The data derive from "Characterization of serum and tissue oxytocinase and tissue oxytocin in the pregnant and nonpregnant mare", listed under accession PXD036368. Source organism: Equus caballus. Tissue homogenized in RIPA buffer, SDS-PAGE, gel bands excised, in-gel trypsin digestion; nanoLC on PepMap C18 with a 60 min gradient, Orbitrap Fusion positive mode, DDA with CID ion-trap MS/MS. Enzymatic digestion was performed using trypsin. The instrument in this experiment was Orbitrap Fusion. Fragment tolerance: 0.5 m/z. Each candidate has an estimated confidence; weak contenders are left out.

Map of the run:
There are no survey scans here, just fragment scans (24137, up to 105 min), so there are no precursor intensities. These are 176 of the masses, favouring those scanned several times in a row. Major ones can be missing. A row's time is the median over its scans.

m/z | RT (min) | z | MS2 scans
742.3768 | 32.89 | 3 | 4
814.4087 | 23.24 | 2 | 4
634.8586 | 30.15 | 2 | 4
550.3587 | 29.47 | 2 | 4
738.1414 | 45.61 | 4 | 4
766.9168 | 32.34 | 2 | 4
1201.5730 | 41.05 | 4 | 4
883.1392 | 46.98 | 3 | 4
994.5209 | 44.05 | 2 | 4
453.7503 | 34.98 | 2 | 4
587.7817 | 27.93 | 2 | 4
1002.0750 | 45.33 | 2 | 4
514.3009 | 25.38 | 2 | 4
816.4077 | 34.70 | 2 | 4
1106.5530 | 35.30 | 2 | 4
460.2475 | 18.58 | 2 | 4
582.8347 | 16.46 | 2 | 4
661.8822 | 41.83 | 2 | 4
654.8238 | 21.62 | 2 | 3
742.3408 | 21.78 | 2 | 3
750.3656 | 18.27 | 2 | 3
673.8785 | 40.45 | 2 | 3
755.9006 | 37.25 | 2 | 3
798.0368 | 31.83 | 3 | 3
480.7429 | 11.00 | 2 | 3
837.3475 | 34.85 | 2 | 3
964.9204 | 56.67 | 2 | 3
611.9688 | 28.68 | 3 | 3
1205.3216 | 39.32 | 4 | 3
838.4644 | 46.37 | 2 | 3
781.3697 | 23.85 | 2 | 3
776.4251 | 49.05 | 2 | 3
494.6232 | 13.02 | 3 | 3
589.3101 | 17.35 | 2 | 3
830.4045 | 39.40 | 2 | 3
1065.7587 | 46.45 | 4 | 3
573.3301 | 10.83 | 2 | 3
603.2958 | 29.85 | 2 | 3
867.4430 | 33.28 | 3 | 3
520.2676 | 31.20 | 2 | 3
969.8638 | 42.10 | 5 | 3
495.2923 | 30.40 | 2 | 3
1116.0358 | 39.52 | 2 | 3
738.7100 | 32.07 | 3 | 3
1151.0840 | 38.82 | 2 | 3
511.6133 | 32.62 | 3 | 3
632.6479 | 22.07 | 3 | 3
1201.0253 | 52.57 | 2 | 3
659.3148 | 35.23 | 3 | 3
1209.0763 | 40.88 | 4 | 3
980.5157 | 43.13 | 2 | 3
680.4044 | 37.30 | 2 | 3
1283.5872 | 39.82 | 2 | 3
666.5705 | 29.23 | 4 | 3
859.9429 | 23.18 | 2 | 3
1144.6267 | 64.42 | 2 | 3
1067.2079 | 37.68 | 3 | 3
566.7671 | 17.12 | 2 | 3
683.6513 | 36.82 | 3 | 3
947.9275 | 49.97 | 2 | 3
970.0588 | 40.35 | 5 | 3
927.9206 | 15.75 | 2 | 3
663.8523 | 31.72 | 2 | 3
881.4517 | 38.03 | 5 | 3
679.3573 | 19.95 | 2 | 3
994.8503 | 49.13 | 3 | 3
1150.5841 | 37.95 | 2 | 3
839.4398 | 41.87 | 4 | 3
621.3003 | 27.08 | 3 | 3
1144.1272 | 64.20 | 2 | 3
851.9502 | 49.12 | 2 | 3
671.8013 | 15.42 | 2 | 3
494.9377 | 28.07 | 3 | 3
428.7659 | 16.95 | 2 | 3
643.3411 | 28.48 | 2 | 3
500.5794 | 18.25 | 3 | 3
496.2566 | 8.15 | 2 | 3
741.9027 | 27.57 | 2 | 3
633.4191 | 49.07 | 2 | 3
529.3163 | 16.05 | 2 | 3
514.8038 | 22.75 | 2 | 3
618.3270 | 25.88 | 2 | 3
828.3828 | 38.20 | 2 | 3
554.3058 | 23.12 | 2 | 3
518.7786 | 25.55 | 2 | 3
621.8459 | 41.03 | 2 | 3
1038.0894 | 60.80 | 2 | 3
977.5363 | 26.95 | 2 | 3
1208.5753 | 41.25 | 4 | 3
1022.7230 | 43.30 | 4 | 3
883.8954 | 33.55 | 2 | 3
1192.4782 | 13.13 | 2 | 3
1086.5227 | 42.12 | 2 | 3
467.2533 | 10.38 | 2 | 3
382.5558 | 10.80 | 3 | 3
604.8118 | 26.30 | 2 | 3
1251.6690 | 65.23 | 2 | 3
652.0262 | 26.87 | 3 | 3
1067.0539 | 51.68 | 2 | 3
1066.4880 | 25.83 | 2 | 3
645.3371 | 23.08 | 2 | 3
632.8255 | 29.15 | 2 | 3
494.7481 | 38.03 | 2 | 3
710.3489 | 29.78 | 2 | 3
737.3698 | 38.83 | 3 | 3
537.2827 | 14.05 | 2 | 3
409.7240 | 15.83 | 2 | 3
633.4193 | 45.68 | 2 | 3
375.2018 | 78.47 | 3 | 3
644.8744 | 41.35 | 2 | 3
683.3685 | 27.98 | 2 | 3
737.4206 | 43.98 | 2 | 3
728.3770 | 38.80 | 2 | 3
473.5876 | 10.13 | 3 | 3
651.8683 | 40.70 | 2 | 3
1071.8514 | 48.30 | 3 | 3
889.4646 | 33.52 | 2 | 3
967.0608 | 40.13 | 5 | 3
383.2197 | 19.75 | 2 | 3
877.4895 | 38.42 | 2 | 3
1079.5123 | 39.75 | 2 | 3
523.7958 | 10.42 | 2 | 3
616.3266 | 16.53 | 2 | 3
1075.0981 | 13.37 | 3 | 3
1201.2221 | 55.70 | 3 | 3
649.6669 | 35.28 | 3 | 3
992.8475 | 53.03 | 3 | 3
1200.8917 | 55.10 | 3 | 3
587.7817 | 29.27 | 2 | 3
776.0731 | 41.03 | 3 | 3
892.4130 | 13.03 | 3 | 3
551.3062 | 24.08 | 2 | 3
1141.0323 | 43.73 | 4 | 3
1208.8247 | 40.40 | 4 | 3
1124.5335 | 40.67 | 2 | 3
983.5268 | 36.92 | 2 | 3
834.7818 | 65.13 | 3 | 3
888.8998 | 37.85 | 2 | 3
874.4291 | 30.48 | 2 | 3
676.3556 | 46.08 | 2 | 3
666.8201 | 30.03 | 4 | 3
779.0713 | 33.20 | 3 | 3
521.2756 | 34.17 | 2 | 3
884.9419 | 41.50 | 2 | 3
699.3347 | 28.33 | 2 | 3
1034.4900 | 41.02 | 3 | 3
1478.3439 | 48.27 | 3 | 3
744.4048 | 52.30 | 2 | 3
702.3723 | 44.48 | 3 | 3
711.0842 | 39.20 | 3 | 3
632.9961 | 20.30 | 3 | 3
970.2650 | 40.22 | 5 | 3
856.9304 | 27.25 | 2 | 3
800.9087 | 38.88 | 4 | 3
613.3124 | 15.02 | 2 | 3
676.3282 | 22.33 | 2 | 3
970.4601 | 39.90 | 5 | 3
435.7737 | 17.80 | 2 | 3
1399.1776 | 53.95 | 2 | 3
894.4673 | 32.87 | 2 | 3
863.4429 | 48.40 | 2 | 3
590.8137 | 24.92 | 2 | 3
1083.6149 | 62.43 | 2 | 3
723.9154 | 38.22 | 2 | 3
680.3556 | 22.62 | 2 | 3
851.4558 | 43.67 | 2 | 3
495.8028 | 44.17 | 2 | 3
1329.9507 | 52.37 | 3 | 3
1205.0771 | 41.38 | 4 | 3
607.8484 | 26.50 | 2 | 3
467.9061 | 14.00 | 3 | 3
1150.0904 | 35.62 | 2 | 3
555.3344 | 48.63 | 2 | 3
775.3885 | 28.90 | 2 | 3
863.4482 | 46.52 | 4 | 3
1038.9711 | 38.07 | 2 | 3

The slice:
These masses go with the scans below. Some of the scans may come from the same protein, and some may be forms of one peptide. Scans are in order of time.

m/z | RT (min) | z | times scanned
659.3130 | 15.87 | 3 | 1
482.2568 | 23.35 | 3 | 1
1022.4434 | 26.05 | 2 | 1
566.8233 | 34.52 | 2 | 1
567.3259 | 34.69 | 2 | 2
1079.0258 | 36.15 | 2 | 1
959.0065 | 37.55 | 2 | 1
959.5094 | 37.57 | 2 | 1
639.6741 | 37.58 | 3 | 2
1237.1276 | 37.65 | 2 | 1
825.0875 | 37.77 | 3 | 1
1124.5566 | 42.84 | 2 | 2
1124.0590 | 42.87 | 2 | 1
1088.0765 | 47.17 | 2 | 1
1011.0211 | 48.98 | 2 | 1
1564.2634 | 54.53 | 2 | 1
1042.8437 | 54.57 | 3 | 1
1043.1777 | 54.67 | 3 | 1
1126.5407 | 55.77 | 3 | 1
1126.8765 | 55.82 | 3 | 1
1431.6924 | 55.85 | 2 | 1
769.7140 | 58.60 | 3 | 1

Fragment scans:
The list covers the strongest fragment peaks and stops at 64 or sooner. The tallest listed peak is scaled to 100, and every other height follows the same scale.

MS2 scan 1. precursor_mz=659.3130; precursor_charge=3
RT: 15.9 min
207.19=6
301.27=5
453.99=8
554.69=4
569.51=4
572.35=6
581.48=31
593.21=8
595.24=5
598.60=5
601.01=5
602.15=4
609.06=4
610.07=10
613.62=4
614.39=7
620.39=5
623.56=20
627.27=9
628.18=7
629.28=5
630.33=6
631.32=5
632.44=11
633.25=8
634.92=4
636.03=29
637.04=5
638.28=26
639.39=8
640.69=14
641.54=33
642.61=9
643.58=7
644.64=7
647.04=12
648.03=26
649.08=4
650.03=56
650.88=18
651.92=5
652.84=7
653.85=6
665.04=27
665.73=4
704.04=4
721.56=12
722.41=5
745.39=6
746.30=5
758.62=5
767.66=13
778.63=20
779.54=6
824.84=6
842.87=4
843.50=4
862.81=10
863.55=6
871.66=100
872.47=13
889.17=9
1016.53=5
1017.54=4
Annotated peaks: 207.19 a2; 581.48 y15+++; 627.27 y10-H2O++; 630.33 b6-H2O; 636.03 y16+++ or y10++; 665.04 y11++; 721.56 y12++; 778.63 y13++ or y6; 842.87 y14++; 871.66 y15++
Matches:
- AYGENIGYSDKDRFQGR, probability 99%

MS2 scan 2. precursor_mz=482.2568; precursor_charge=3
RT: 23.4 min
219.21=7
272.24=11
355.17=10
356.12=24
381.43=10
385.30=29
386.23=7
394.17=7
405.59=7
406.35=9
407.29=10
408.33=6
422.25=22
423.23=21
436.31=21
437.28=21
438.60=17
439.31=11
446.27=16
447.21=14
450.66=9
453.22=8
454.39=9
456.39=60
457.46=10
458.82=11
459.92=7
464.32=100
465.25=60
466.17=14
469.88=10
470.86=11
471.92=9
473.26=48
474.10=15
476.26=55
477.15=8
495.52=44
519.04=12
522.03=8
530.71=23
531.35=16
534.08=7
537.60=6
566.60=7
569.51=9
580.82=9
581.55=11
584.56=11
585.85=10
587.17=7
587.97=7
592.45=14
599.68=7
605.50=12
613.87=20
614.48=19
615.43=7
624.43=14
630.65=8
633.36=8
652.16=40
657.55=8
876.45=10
Annotated peaks: 219.21 b2; 272.24 y2; 381.43 b7++; 385.30 y3; 386.23 y3 isotope; 407.29 y7++; 438.60 b8++; 456.39 y4; 457.46 y4 isotope; 458.82 y12+++; 476.26 precursor-H2O+++; 495.52 b9++; 530.71 b10++; 569.51 y5; 587.17 b11++; 613.87 y11++; 876.45 b8
Matches:
- AFGRAEEDLALPR, probability 99%

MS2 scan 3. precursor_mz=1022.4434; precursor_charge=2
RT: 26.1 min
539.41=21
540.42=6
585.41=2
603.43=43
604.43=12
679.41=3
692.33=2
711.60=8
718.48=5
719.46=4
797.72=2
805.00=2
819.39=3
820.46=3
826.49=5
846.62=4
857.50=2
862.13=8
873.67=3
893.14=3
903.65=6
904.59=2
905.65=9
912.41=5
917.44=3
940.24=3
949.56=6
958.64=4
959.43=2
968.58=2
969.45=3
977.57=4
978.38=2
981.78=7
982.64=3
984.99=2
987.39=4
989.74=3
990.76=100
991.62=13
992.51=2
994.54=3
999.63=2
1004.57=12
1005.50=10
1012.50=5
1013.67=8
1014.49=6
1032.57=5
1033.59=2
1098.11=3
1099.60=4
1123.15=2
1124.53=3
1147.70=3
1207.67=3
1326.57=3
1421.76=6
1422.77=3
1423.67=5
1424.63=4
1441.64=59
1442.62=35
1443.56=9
Annotated peaks: 585.41 y5-H2O; 603.43 y5; 604.43 y5 isotope; 718.48 y6; 846.62 y7; 903.65 y8; 904.59 y8 isotope; 905.65 y15++; 1012.50 b8; 1032.57 y9; 1033.59 y9 isotope; 1124.53 b9-NH3; 1147.70 y10; 1326.57 b11; 1421.76 y12; 1422.77 y12 isotope; 1423.67 b12-H2O; 1441.64 b12; 1442.62 b12 isotope
Matches:
- SFSWDNC[Carbamidomethyl]DEGKDPM[Oxidation]VLK, probability 99%

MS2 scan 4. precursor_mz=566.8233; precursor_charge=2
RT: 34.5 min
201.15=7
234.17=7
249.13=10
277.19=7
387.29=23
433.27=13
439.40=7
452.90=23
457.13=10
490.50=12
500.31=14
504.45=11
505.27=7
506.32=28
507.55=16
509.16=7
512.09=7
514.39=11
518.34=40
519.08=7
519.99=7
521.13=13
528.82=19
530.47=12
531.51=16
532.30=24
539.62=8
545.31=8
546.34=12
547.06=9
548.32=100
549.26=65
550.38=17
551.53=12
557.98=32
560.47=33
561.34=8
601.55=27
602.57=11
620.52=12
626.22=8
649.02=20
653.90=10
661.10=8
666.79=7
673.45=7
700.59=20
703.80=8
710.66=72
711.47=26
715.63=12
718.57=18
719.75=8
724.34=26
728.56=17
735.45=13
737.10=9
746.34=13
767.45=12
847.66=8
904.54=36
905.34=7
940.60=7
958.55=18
Annotated peaks: 201.15 a2; 387.29 y3; 433.27 b4; 452.90 y8++; 500.31 y4; 532.30 b5; 557.98 precursor-H2O++; 601.55 y5; 602.57 y5 isotope; 700.59 y6; 746.34 b7; 847.66 y7; 904.54 y8; 940.60 b9-H2O; 958.55 b9
Matches:
- DLGM[Oxidation]VTILVR, probability 99%

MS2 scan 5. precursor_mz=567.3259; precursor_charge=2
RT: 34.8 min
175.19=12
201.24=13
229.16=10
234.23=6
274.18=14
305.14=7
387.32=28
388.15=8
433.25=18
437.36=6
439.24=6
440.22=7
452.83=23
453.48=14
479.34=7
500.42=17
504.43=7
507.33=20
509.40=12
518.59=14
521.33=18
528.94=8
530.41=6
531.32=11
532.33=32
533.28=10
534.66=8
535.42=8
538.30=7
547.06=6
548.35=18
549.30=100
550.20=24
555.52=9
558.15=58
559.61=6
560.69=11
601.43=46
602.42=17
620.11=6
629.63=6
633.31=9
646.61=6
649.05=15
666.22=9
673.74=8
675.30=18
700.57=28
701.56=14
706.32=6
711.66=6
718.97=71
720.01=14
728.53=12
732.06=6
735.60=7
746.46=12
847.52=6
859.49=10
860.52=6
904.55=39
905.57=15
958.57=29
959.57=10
Annotated peaks: 175.19 y1; 201.24 a2; 229.16 b2; 274.18 y2; 387.32 y3; 388.15 y3 isotope; 433.25 b4; 452.83 y8++; 500.42 y4; 509.40 y9++; 532.33 b5; 533.28 b5 isotope; 558.15 precursor-H2O++; 601.43 y5; 602.42 y5 isotope; 633.31 b6; 700.57 y6; 701.56 y6 isotope; 746.46 b7; 847.52 y7; 859.49 b8; 860.52 b8 isotope; 904.55 y8; 905.57 y8 isotope; 958.57 b9; 959.57 b9 isotope
Matches:
- DLGM[Oxidation]VTILVR at M+1, probability 99%

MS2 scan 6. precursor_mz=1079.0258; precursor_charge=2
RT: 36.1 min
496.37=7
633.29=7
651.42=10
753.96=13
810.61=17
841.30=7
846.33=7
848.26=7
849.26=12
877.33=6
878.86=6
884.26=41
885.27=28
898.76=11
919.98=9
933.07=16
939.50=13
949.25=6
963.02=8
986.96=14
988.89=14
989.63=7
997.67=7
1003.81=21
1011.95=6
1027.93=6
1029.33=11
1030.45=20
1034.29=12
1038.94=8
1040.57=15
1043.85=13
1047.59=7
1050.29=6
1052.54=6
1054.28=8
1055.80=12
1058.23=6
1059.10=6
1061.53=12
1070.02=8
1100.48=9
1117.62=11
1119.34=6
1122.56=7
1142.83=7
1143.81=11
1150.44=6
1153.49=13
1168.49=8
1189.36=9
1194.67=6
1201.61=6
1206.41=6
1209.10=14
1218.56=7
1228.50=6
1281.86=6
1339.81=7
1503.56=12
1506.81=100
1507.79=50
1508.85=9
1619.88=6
Annotated peaks: 496.37 y4; 633.29 b6-H2O; 651.42 b6; 753.96 y14++; 810.61 y15++; 933.07 y18++; 939.50 y8; 997.67 y19++; 1040.57 y9; 1070.02 precursor-H2O++; 1100.48 b11-NH3; 1117.62 b11; 1153.49 y10; 1201.61 b12-NH3; 1218.56 b12; 1506.81 y14; 1507.79 y14 isotope; 1619.88 y15
Matches:
- YESSALPAGQLTSLQDYASR, probability 99%

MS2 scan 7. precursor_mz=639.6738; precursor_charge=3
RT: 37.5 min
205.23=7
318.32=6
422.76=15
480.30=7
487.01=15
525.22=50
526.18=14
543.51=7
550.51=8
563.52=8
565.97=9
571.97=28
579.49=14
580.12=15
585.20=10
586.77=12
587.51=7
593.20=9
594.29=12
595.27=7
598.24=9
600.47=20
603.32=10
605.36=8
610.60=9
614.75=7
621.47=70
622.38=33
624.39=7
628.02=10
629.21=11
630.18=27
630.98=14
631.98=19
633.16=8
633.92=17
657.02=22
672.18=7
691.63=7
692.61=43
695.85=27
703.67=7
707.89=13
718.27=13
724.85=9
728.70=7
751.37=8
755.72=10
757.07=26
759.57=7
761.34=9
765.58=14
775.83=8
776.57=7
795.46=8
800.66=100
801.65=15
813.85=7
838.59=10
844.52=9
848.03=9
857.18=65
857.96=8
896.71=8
Annotated peaks: 205.23 b2; 318.32 b3; 422.76 y8++; 487.01 y9++; 543.51 y10++; 565.97 b11++; 571.97 y16+++; 600.47 y11++; 605.36 b6; 633.92 precursor-H2O+++; 657.02 y12++; 692.61 y13++; 718.27 b7; 757.07 y14++; 800.66 y15++; 844.52 y8; 857.18 y16++
Matches:
- GFLSEALNLKGPDESIAR, probability 99%

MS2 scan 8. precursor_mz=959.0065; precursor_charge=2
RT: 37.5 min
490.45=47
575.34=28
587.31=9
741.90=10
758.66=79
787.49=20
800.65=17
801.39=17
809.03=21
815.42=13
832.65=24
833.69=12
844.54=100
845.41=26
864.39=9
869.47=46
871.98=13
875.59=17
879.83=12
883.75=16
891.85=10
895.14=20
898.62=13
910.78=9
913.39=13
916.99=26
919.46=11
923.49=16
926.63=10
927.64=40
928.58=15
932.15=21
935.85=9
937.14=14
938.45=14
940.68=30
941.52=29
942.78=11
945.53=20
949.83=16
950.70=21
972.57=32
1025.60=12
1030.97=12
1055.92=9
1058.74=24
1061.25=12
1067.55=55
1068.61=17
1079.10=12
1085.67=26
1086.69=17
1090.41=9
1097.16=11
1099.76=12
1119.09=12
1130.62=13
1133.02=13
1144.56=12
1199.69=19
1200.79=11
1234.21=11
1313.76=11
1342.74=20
Annotated peaks: 575.34 y5; 587.31 b6-H2O; 787.49 y7; 800.65 y15++; 815.42 b8-NH3; 844.54 y8; 845.41 y8 isotope; 927.64 b9-H2O; 928.58 b9-H2O isotope; 945.53 b9; 972.57 y9; 1085.67 y10; 1086.69 y10 isotope; 1130.62 b11; 1199.69 y11; 1200.79 y11 isotope; 1342.74 b13
Matches:
- GFLSEALNLKGPDESIAR, probability 90%

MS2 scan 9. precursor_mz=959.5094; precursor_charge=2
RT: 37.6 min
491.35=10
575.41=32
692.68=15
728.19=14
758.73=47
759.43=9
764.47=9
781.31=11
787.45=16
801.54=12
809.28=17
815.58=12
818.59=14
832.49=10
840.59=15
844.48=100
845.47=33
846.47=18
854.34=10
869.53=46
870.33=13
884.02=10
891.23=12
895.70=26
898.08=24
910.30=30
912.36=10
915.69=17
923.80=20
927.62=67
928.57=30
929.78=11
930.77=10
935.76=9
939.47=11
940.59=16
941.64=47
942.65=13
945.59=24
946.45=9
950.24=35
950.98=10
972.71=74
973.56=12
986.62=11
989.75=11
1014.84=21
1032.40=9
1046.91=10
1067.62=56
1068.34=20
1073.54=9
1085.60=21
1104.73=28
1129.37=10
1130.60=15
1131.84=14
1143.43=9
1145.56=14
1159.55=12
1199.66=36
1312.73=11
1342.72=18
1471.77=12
Annotated peaks: 575.41 y5; 692.68 y13++; 787.45 y7; 832.49 b8; 844.48 y8; 845.47 y8 isotope; 927.62 b9-H2O; 945.59 b9; 946.45 b9 isotope; 950.24 precursor-H2O++; 972.71 y9; 973.56 y9 isotope; 1073.54 b10; 1085.60 y10; 1130.60 b11; 1199.66 y11; 1312.73 y12; 1342.72 b13; 1471.77 b14
Matches:
- GFLSEALNLKGPDESIAR at M+1, probability 99%

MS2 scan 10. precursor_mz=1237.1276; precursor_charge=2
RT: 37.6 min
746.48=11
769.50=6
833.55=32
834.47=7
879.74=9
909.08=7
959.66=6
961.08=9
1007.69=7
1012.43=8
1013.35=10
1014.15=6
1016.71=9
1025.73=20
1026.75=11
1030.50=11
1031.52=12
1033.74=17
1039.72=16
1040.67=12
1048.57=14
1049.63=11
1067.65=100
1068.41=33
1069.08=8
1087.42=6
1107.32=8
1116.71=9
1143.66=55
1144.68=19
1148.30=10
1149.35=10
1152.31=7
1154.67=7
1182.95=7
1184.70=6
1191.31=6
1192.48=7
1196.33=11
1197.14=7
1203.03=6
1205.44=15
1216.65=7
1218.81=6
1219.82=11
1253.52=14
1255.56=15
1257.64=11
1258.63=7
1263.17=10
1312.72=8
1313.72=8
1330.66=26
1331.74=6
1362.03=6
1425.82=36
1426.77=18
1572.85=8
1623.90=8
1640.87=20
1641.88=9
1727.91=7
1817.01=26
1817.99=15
Annotated peaks: 746.48 y6; 833.55 y7; 834.47 y7 isotope; 909.08 y16++; 959.66 y17++; 1007.69 y18-H2O++; 1016.71 y18++; 1030.50 b10-H2O; 1031.52 b10-NH3; 1048.57 b10; 1049.63 b10 isotope; 1116.71 y20++; 1143.66 y10; 1144.68 y10 isotope; 1152.31 y21++; 1216.65 b12; 1257.64 y11; 1258.63 y11 isotope; 1312.72 b13-H2O; 1330.66 b13; 1331.74 b13 isotope; 1425.82 y13; 1426.77 y13 isotope; 1572.85 y14; 1623.90 b16-NH3; 1640.87 b16; 1641.88 b16 isotope; 1727.91 b17; 1817.01 y16; 1817.99 y16 isotope
Matches:
- AVASLNTPFM[Oxidation]PANPNVSPM[Oxidation]EIIK, probability 99%

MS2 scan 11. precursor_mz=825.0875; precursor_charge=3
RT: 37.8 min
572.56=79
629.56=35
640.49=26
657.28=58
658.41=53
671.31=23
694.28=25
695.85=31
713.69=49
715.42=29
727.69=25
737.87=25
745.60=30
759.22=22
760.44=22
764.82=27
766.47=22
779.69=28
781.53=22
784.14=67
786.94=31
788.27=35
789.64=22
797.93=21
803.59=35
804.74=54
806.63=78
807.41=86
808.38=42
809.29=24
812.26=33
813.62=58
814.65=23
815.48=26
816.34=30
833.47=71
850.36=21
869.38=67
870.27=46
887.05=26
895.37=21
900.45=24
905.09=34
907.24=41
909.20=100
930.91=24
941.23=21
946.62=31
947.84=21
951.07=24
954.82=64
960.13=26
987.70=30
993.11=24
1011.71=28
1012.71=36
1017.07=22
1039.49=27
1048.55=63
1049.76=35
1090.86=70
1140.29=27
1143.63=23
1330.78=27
Same neutral mass as scan 10, in a different charge state and at about the same time. The peaks in common include scan 10's b10, b13, y7, y10 and y16++.
Annotated peaks: 629.56 y11++; 657.28 b7; 713.69 y13++; 786.94 y14++; 815.48 y7-H2O; 833.47 y7; 909.20 y16++; 1048.55 b10; 1143.63 y10; 1330.78 b13
Matches:
- AVASLNTPFM[Oxidation]PANPNVSPM[Oxidation]EIIK, probability 90%

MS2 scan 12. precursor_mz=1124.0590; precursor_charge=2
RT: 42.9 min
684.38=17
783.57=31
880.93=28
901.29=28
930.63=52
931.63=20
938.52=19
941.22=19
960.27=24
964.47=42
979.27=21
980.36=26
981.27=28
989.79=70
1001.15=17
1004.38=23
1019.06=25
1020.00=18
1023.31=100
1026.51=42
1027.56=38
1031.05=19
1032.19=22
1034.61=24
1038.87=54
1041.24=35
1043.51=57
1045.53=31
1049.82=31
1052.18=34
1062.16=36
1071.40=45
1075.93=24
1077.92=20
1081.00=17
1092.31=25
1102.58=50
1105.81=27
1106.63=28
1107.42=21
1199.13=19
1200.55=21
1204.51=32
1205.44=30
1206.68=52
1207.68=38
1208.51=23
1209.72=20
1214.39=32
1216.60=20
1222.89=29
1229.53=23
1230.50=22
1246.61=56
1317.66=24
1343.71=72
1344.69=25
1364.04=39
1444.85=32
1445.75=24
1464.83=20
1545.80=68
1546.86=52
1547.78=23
Annotated peaks: 684.38 b7-H2O; 783.57 y6; 930.63 y7; 931.63 y7 isotope; 1043.51 y8; 1204.51 b11; 1205.44 b11 isotope; 1206.68 y9; 1207.68 y9 isotope; 1317.66 b12; 1343.71 y10; 1344.69 y10 isotope; 1444.85 y11; 1445.75 y11 isotope; 1464.83 b13; 1545.80 y12; 1546.86 y12 isotope
Matches:
- TGEAETITTHYLFFQGLYR, probability 99%

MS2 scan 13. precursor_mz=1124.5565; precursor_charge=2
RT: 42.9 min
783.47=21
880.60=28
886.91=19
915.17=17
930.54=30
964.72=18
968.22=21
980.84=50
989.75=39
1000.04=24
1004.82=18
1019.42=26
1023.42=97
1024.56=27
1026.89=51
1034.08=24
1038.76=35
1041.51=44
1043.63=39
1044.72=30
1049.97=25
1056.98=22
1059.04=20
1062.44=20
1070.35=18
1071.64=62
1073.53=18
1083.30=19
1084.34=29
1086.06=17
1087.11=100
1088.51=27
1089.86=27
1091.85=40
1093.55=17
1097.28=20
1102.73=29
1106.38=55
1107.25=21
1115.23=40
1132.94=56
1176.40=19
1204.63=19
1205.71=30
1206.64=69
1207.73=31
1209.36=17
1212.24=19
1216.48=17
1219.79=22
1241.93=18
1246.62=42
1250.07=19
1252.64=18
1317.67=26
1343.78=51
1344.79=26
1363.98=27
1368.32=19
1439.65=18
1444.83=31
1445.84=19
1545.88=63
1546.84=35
Annotated peaks: 783.47 y6; 880.60 y14++; 930.54 y7; 980.84 y16++; 1041.51 b10; 1043.63 y8; 1044.72 y8 isotope; 1115.23 precursor-H2O++; 1204.63 b11; 1206.64 y9; 1207.73 y9 isotope; 1317.67 b12; 1343.78 y10; 1344.79 y10 isotope; 1444.83 y11; 1445.84 y11 isotope; 1545.88 y12; 1546.84 y12 isotope
Matches:
- TGEAETITTHYLFFQGLYR at M+1, probability 99%

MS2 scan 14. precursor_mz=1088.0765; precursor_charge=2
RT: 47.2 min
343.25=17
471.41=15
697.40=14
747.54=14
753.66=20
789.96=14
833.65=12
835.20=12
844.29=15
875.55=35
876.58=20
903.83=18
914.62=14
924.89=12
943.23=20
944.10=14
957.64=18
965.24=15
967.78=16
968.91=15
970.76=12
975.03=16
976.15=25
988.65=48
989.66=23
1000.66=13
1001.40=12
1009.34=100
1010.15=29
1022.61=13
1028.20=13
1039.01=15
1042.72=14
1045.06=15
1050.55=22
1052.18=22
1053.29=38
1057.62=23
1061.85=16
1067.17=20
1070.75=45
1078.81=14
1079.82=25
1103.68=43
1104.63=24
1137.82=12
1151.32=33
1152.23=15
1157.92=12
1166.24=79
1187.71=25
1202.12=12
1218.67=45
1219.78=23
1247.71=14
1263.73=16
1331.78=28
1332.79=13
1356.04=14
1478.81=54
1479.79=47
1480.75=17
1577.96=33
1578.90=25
Annotated peaks: 343.25 y3; 471.41 y4; 697.40 b7; 747.54 y6; 875.55 y8; 876.58 y8 isotope; 903.83 y16++; 957.64 b9; 988.65 y9; 989.66 y9 isotope; 1009.34 y18++; 1103.68 y10; 1104.63 y10 isotope; 1187.71 b11; 1218.67 y11; 1219.78 y11 isotope; 1331.78 y12; 1332.79 y12 isotope; 1478.81 y13; 1479.79 y13 isotope; 1577.96 y14; 1578.90 y14 isotope
Matches:
- ASPNEVVFLDDIGAYLKPAR, probability 99%

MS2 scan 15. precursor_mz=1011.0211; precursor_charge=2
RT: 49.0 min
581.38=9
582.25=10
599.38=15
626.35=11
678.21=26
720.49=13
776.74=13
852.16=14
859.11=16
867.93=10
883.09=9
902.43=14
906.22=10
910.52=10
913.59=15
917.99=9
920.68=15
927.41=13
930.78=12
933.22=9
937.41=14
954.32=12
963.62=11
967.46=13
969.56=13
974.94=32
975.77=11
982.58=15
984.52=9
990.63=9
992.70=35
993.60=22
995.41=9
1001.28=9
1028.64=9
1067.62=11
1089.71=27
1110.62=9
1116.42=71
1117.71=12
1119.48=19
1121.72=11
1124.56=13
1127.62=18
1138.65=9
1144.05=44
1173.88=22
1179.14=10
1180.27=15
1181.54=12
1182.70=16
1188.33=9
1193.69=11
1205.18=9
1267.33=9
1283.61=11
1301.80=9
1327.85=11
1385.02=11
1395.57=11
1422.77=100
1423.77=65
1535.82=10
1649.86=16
Annotated peaks: 581.38 b6-H2O; 582.25 b6-NH3; 599.38 b6; 720.49 y6; 910.52 y16++; 920.68 y8; 937.41 b9-NH3; 954.32 b9 or y17++; 1067.62 y9; 1283.61 b12-H2O; 1301.80 b12; 1422.77 y12; 1423.77 y12 isotope; 1535.82 y13; 1649.86 y14
Matches:
- NSGINLPEEFSINQIFAK, probability 90%

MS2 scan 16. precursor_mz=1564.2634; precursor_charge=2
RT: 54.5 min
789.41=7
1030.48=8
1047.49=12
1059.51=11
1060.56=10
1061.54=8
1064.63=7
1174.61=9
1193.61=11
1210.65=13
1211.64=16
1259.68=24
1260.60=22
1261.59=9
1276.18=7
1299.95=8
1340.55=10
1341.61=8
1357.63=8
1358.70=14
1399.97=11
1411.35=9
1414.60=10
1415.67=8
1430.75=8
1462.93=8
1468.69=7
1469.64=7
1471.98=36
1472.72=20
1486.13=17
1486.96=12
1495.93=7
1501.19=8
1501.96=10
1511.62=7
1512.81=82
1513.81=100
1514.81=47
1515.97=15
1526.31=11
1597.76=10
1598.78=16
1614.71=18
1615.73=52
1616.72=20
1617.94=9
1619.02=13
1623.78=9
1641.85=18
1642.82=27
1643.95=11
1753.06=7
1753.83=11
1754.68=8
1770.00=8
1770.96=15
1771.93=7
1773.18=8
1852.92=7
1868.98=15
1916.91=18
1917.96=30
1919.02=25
Annotated peaks: 789.41 b7-NH3; 1030.48 b9-NH3; 1047.49 b9; 1059.51 y9; 1193.61 b10-NH3; 1210.65 b10; 1259.68 y11; 1260.60 y11 isotope; 1357.63 b11; 1358.70 y12; 1462.93 y25-H2O++; 1468.69 b12-H2O; 1471.98 y25++; 1495.93 y14-NH3; 1512.81 y14; 1597.76 b13-H2O; 1598.78 b13-NH3; 1615.73 b13; 1616.72 b13 isotope; 1641.85 y15; 1753.83 y16-NH3; 1754.68 y16-NH3 isotope; 1770.00 b15; 1770.96 y16; 1771.93 y16 isotope; 1868.98 b16; 1917.96 y17; 1919.02 y17 isotope
Matches:
- ANPVFNYQLYFQ[Deamidated]EPGVAEAELEQNLSR, probability 65%
- ANPVFNYQLYFQEPGVAEAELEQNLSR at M+1, probability 20%
The extra dalton could be deamidation or an isotope peak.

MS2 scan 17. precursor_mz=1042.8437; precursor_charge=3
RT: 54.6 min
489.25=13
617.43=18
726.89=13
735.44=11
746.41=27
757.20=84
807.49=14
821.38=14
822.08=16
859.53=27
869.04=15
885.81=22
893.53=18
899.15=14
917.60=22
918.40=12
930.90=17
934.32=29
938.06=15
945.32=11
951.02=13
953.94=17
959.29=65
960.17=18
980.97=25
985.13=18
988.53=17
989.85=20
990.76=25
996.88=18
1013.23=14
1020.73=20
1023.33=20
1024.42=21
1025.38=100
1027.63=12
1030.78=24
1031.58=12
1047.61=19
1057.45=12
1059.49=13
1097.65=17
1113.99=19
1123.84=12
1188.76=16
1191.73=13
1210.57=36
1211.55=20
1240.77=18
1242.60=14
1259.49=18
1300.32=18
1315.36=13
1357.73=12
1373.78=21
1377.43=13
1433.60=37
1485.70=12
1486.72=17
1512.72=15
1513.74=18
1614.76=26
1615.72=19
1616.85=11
Annotated peaks: 489.25 y4; 617.43 y5; 746.41 y6; 757.20 y14++; 821.38 y15++; 859.53 y7; 885.81 y16++; 959.29 y17++; 988.53 y8; 1025.38 b18-H2O++; 1047.61 b9; 1059.49 y9; 1188.76 y10; 1210.57 b10; 1211.55 b10 isotope; 1242.60 y21++ or y11-NH3; 1357.73 b11; 1433.60 b25++; 1485.70 b12; 1512.72 y14; 1614.76 b13; 1615.72 b13 isotope
Matches:
- ANPVFNYQLYFQEPGVAEAELEQNLSR, probability 99%

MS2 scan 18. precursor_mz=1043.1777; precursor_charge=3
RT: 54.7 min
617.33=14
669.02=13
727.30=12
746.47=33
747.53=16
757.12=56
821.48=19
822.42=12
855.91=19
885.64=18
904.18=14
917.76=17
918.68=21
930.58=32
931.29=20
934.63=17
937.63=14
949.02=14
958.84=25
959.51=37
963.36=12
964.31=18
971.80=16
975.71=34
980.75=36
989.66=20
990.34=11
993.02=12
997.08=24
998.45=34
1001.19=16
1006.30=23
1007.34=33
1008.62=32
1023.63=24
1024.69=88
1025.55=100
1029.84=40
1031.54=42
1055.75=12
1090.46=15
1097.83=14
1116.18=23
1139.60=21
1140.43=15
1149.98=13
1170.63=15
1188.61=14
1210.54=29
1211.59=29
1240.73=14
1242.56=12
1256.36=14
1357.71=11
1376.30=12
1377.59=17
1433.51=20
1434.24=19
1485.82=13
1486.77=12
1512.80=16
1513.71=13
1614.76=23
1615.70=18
Annotated peaks: 617.33 y5; 746.47 y6; 747.53 y6 isotope; 757.12 y14++; 821.48 y15++; 885.64 y16++; 934.63 b16++ or b8; 958.84 y17++; 1025.55 b18-H2O++; 1170.63 y10-H2O; 1188.61 y10; 1210.54 b10; 1242.56 y21++ or y11-NH3; 1357.71 b11; 1433.51 b25++; 1485.82 b12; 1486.77 b12 isotope; 1512.80 y14; 1513.71 y14 isotope; 1614.76 b13; 1615.70 b13 isotope
Matches:
- ANPVFNYQLYFQEPGVAEAELEQNLSR at M+1, probability 90%

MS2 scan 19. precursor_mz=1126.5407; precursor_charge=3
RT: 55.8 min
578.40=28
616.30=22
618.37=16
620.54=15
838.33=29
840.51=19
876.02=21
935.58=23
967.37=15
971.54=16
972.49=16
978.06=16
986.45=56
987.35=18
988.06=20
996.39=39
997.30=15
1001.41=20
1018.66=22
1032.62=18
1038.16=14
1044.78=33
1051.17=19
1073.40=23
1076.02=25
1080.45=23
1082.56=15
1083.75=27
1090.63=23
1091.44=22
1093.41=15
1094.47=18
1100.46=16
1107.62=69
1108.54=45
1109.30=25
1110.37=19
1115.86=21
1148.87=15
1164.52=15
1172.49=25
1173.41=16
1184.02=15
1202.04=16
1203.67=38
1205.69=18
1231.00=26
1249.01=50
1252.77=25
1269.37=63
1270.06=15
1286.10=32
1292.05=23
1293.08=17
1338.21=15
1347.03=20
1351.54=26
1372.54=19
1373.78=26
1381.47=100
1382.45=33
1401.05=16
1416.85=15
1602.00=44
Annotated peaks: 578.40 y4; 616.30 b7; 840.51 y6; 971.54 b10; 1203.67 y20++; 1269.37 b24++; 1381.47 y23++; 1416.85 y24++; 1602.00 b29++ or y12
Matches:
- GGLFVAAPEEPSLSSM[Oxidation]VSEEDIQFYVQQFR at M+1, probability 80%
- GGLFVAAPEEP[Oxidation]SLSSMVSEEDIQFYVQQFR at M+1, probability 10%
The peaks do not settle the modification site.

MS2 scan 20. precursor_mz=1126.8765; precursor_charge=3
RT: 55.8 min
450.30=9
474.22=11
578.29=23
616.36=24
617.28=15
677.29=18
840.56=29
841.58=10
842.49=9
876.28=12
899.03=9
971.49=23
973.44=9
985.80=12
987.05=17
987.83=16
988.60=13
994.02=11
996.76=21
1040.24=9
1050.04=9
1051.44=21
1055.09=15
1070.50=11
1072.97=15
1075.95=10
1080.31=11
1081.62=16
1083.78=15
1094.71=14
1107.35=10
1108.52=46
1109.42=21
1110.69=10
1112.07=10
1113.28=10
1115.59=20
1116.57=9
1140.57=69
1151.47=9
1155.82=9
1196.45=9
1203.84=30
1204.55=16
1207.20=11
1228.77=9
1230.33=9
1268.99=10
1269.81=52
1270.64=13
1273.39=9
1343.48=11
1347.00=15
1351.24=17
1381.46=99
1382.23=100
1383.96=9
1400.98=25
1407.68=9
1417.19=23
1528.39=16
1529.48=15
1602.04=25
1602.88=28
Annotated peaks: 450.30 y3; 474.22 b5; 578.29 y4; 616.36 b7; 677.29 y5; 840.56 y6; 841.58 y6 isotope; 971.49 b10; 1055.09 y17++; 1115.59 y8; 1116.57 y8 isotope; 1203.84 y20++; 1228.77 y9; 1381.46 y23++; 1528.39 b28++
Matches:
- GGLFVAAPEEPSLSSM[Oxidation]VSEEDIQFYVQQFR at M+2, probability 90%
- GGLFVAAPEEPSLSSM[Oxidation]VSEEDIQ[Deamidated]FYVQQFR at M+1, probability 5%
The extra dalton could be deamidation or an isotope peak.

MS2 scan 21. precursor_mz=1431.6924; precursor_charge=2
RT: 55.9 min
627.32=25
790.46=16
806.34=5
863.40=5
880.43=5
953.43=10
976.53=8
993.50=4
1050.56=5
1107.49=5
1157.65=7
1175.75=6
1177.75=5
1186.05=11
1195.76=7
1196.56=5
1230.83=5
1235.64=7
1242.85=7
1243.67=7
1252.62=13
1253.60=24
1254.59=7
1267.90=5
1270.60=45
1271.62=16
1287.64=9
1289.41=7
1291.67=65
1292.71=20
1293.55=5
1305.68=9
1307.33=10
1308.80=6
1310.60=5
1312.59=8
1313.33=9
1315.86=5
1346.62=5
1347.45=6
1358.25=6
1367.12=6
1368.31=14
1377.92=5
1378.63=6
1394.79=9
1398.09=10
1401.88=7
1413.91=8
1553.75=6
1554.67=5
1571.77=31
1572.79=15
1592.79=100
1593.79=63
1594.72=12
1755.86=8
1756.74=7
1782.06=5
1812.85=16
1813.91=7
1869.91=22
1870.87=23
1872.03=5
Annotated peaks: 627.32 y5; 790.46 y6; 806.34 b7-NH3; 863.40 b8-NH3; 880.43 b8; 953.43 y7; 976.53 b9-NH3; 993.50 b9; 1050.56 b10; 1107.49 b11; 1175.75 y20++; 1252.62 b12-H2O; 1253.60 b12-NH3; 1254.59 b12-NH3 isotope; 1270.60 b12; 1271.62 b12 isotope; 1291.67 y10; 1292.71 y10 isotope; 1346.62 y23++; 1553.75 b15-H2O; 1571.77 b15; 1572.79 b15 isotope; 1592.79 y13; 1593.79 y13 isotope; 1755.86 y14; 1756.74 y14 isotope; 1812.85 y15; 1813.91 y15 isotope; 1869.91 y16; 1870.87 y16 isotope
Matches:
- IGNVEYFGLGGYPGFPLQYYPYYGK, probability 99%

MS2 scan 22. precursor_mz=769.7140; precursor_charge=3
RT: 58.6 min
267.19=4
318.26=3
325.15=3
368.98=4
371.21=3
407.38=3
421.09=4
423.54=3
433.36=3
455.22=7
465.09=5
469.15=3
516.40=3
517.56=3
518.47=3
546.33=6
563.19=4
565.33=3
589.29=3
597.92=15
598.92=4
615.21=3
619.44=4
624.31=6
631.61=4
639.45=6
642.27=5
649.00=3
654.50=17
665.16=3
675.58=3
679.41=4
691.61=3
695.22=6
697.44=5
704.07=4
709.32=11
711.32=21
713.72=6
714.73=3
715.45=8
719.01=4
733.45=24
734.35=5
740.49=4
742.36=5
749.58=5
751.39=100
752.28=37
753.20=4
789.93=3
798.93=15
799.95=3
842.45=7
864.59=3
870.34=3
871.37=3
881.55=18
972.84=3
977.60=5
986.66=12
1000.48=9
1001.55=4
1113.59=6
Annotated peaks: 433.36 b4; 546.33 b5; 597.92 y10++; 624.31 y5; 654.50 y11++; 711.32 y6; 719.01 y12++; 733.45 b13-H2O++; 742.36 b13++; 798.93 b14++; 842.45 b15++; 881.55 y15++; 986.66 y17++; 1000.48 b9; 1001.55 b9 isotope; 1113.59 b10
Matches:
- STFPLPDLELPSWLSN[Deamidated]GNYR, probability 35%
- STFPLPDLELPSWLSNGN[Deamidated]YR, probability 5%
The peaks do not settle the modification site.

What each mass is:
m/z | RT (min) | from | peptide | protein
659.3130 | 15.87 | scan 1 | AYGENIGYSDKDRFQGR | ATP1B1
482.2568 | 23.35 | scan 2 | AFGRAEEDLALPR | EPHX2
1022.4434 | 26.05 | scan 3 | SFSWDNC[Carbamidomethyl]DEGKDPM[Oxidation]VLK | GM2A
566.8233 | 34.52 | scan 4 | DLGM[Oxidation]VTILVR | EPHX2
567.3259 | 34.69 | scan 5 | DLGM[Oxidation]VTILVR at M+1 | EPHX2
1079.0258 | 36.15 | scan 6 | YESSALPAGQLTSLQDYASR | TRAP1
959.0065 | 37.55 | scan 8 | GFLSEALNLKGPDESIAR | EPHX2
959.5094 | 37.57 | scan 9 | GFLSEALNLKGPDESIAR at M+1 | EPHX2
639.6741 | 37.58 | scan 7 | GFLSEALNLKGPDESIAR | EPHX2
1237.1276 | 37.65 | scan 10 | AVASLNTPFM[Oxidation]PANPNVSPM[Oxidation]EIIK | EPHX2
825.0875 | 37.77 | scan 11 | AVASLNTPFM[Oxidation]PANPNVSPM[Oxidation]EIIK | EPHX2
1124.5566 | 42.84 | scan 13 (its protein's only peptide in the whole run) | TGEAETITTHYLFFQGLYR at M+1 | KDELR2 (rests on one peptide)
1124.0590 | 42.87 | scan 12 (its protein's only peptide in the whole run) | TGEAETITTHYLFFQGLYR | KDELR2 (rests on one peptide)
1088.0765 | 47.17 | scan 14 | ASPNEVVFLDDIGAYLKPAR | EPHX2
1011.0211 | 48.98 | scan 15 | NSGINLPEEFSINQIFAK | EPHX2
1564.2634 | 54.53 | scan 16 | ANPVFNYQLYFQ[Deamidated]EPGVAEAELEQNLSR (uncertain) | EPHX2
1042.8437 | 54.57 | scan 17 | ANPVFNYQLYFQEPGVAEAELEQNLSR | EPHX2
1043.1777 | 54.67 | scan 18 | ANPVFNYQLYFQEPGVAEAELEQNLSR at M+1 | EPHX2
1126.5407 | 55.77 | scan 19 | GGLFVAAPEEPSLSSM[Oxidation]VSEEDIQFYVQQFR at M+1 (site uncertain) | EPHX2
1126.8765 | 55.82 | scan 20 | GGLFVAAPEEPSLSSM[Oxidation]VSEEDIQFYVQQFR at M+2 | EPHX2
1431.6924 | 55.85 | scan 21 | IGNVEYFGLGGYPGFPLQYYPYYGK | ATP1B1
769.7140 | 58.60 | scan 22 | STFPLPDLELPSWLSN[Deamidated]GNYR (only a guess) | GM2A, if the peptide is right

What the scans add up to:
- Scans 1 and 21: 2 peptides of Sodium/potassium-transporting ATPase subunit beta (ATP1B1, F6PN44). These scans cover residues 224-248 and 278-294 of its 303 residues.
- Scans 2, 4, 5, 7, 8, 9, 10, 11, 14, 15, 16, 17, 18, 19 and 20: 8 peptides of Bifunctional epoxide hydrolase 2 (EPHX2, F7C407). These scans cover residues 22-52, 77-94, 175-204, 354-403 and 426-455 of its 555 residues.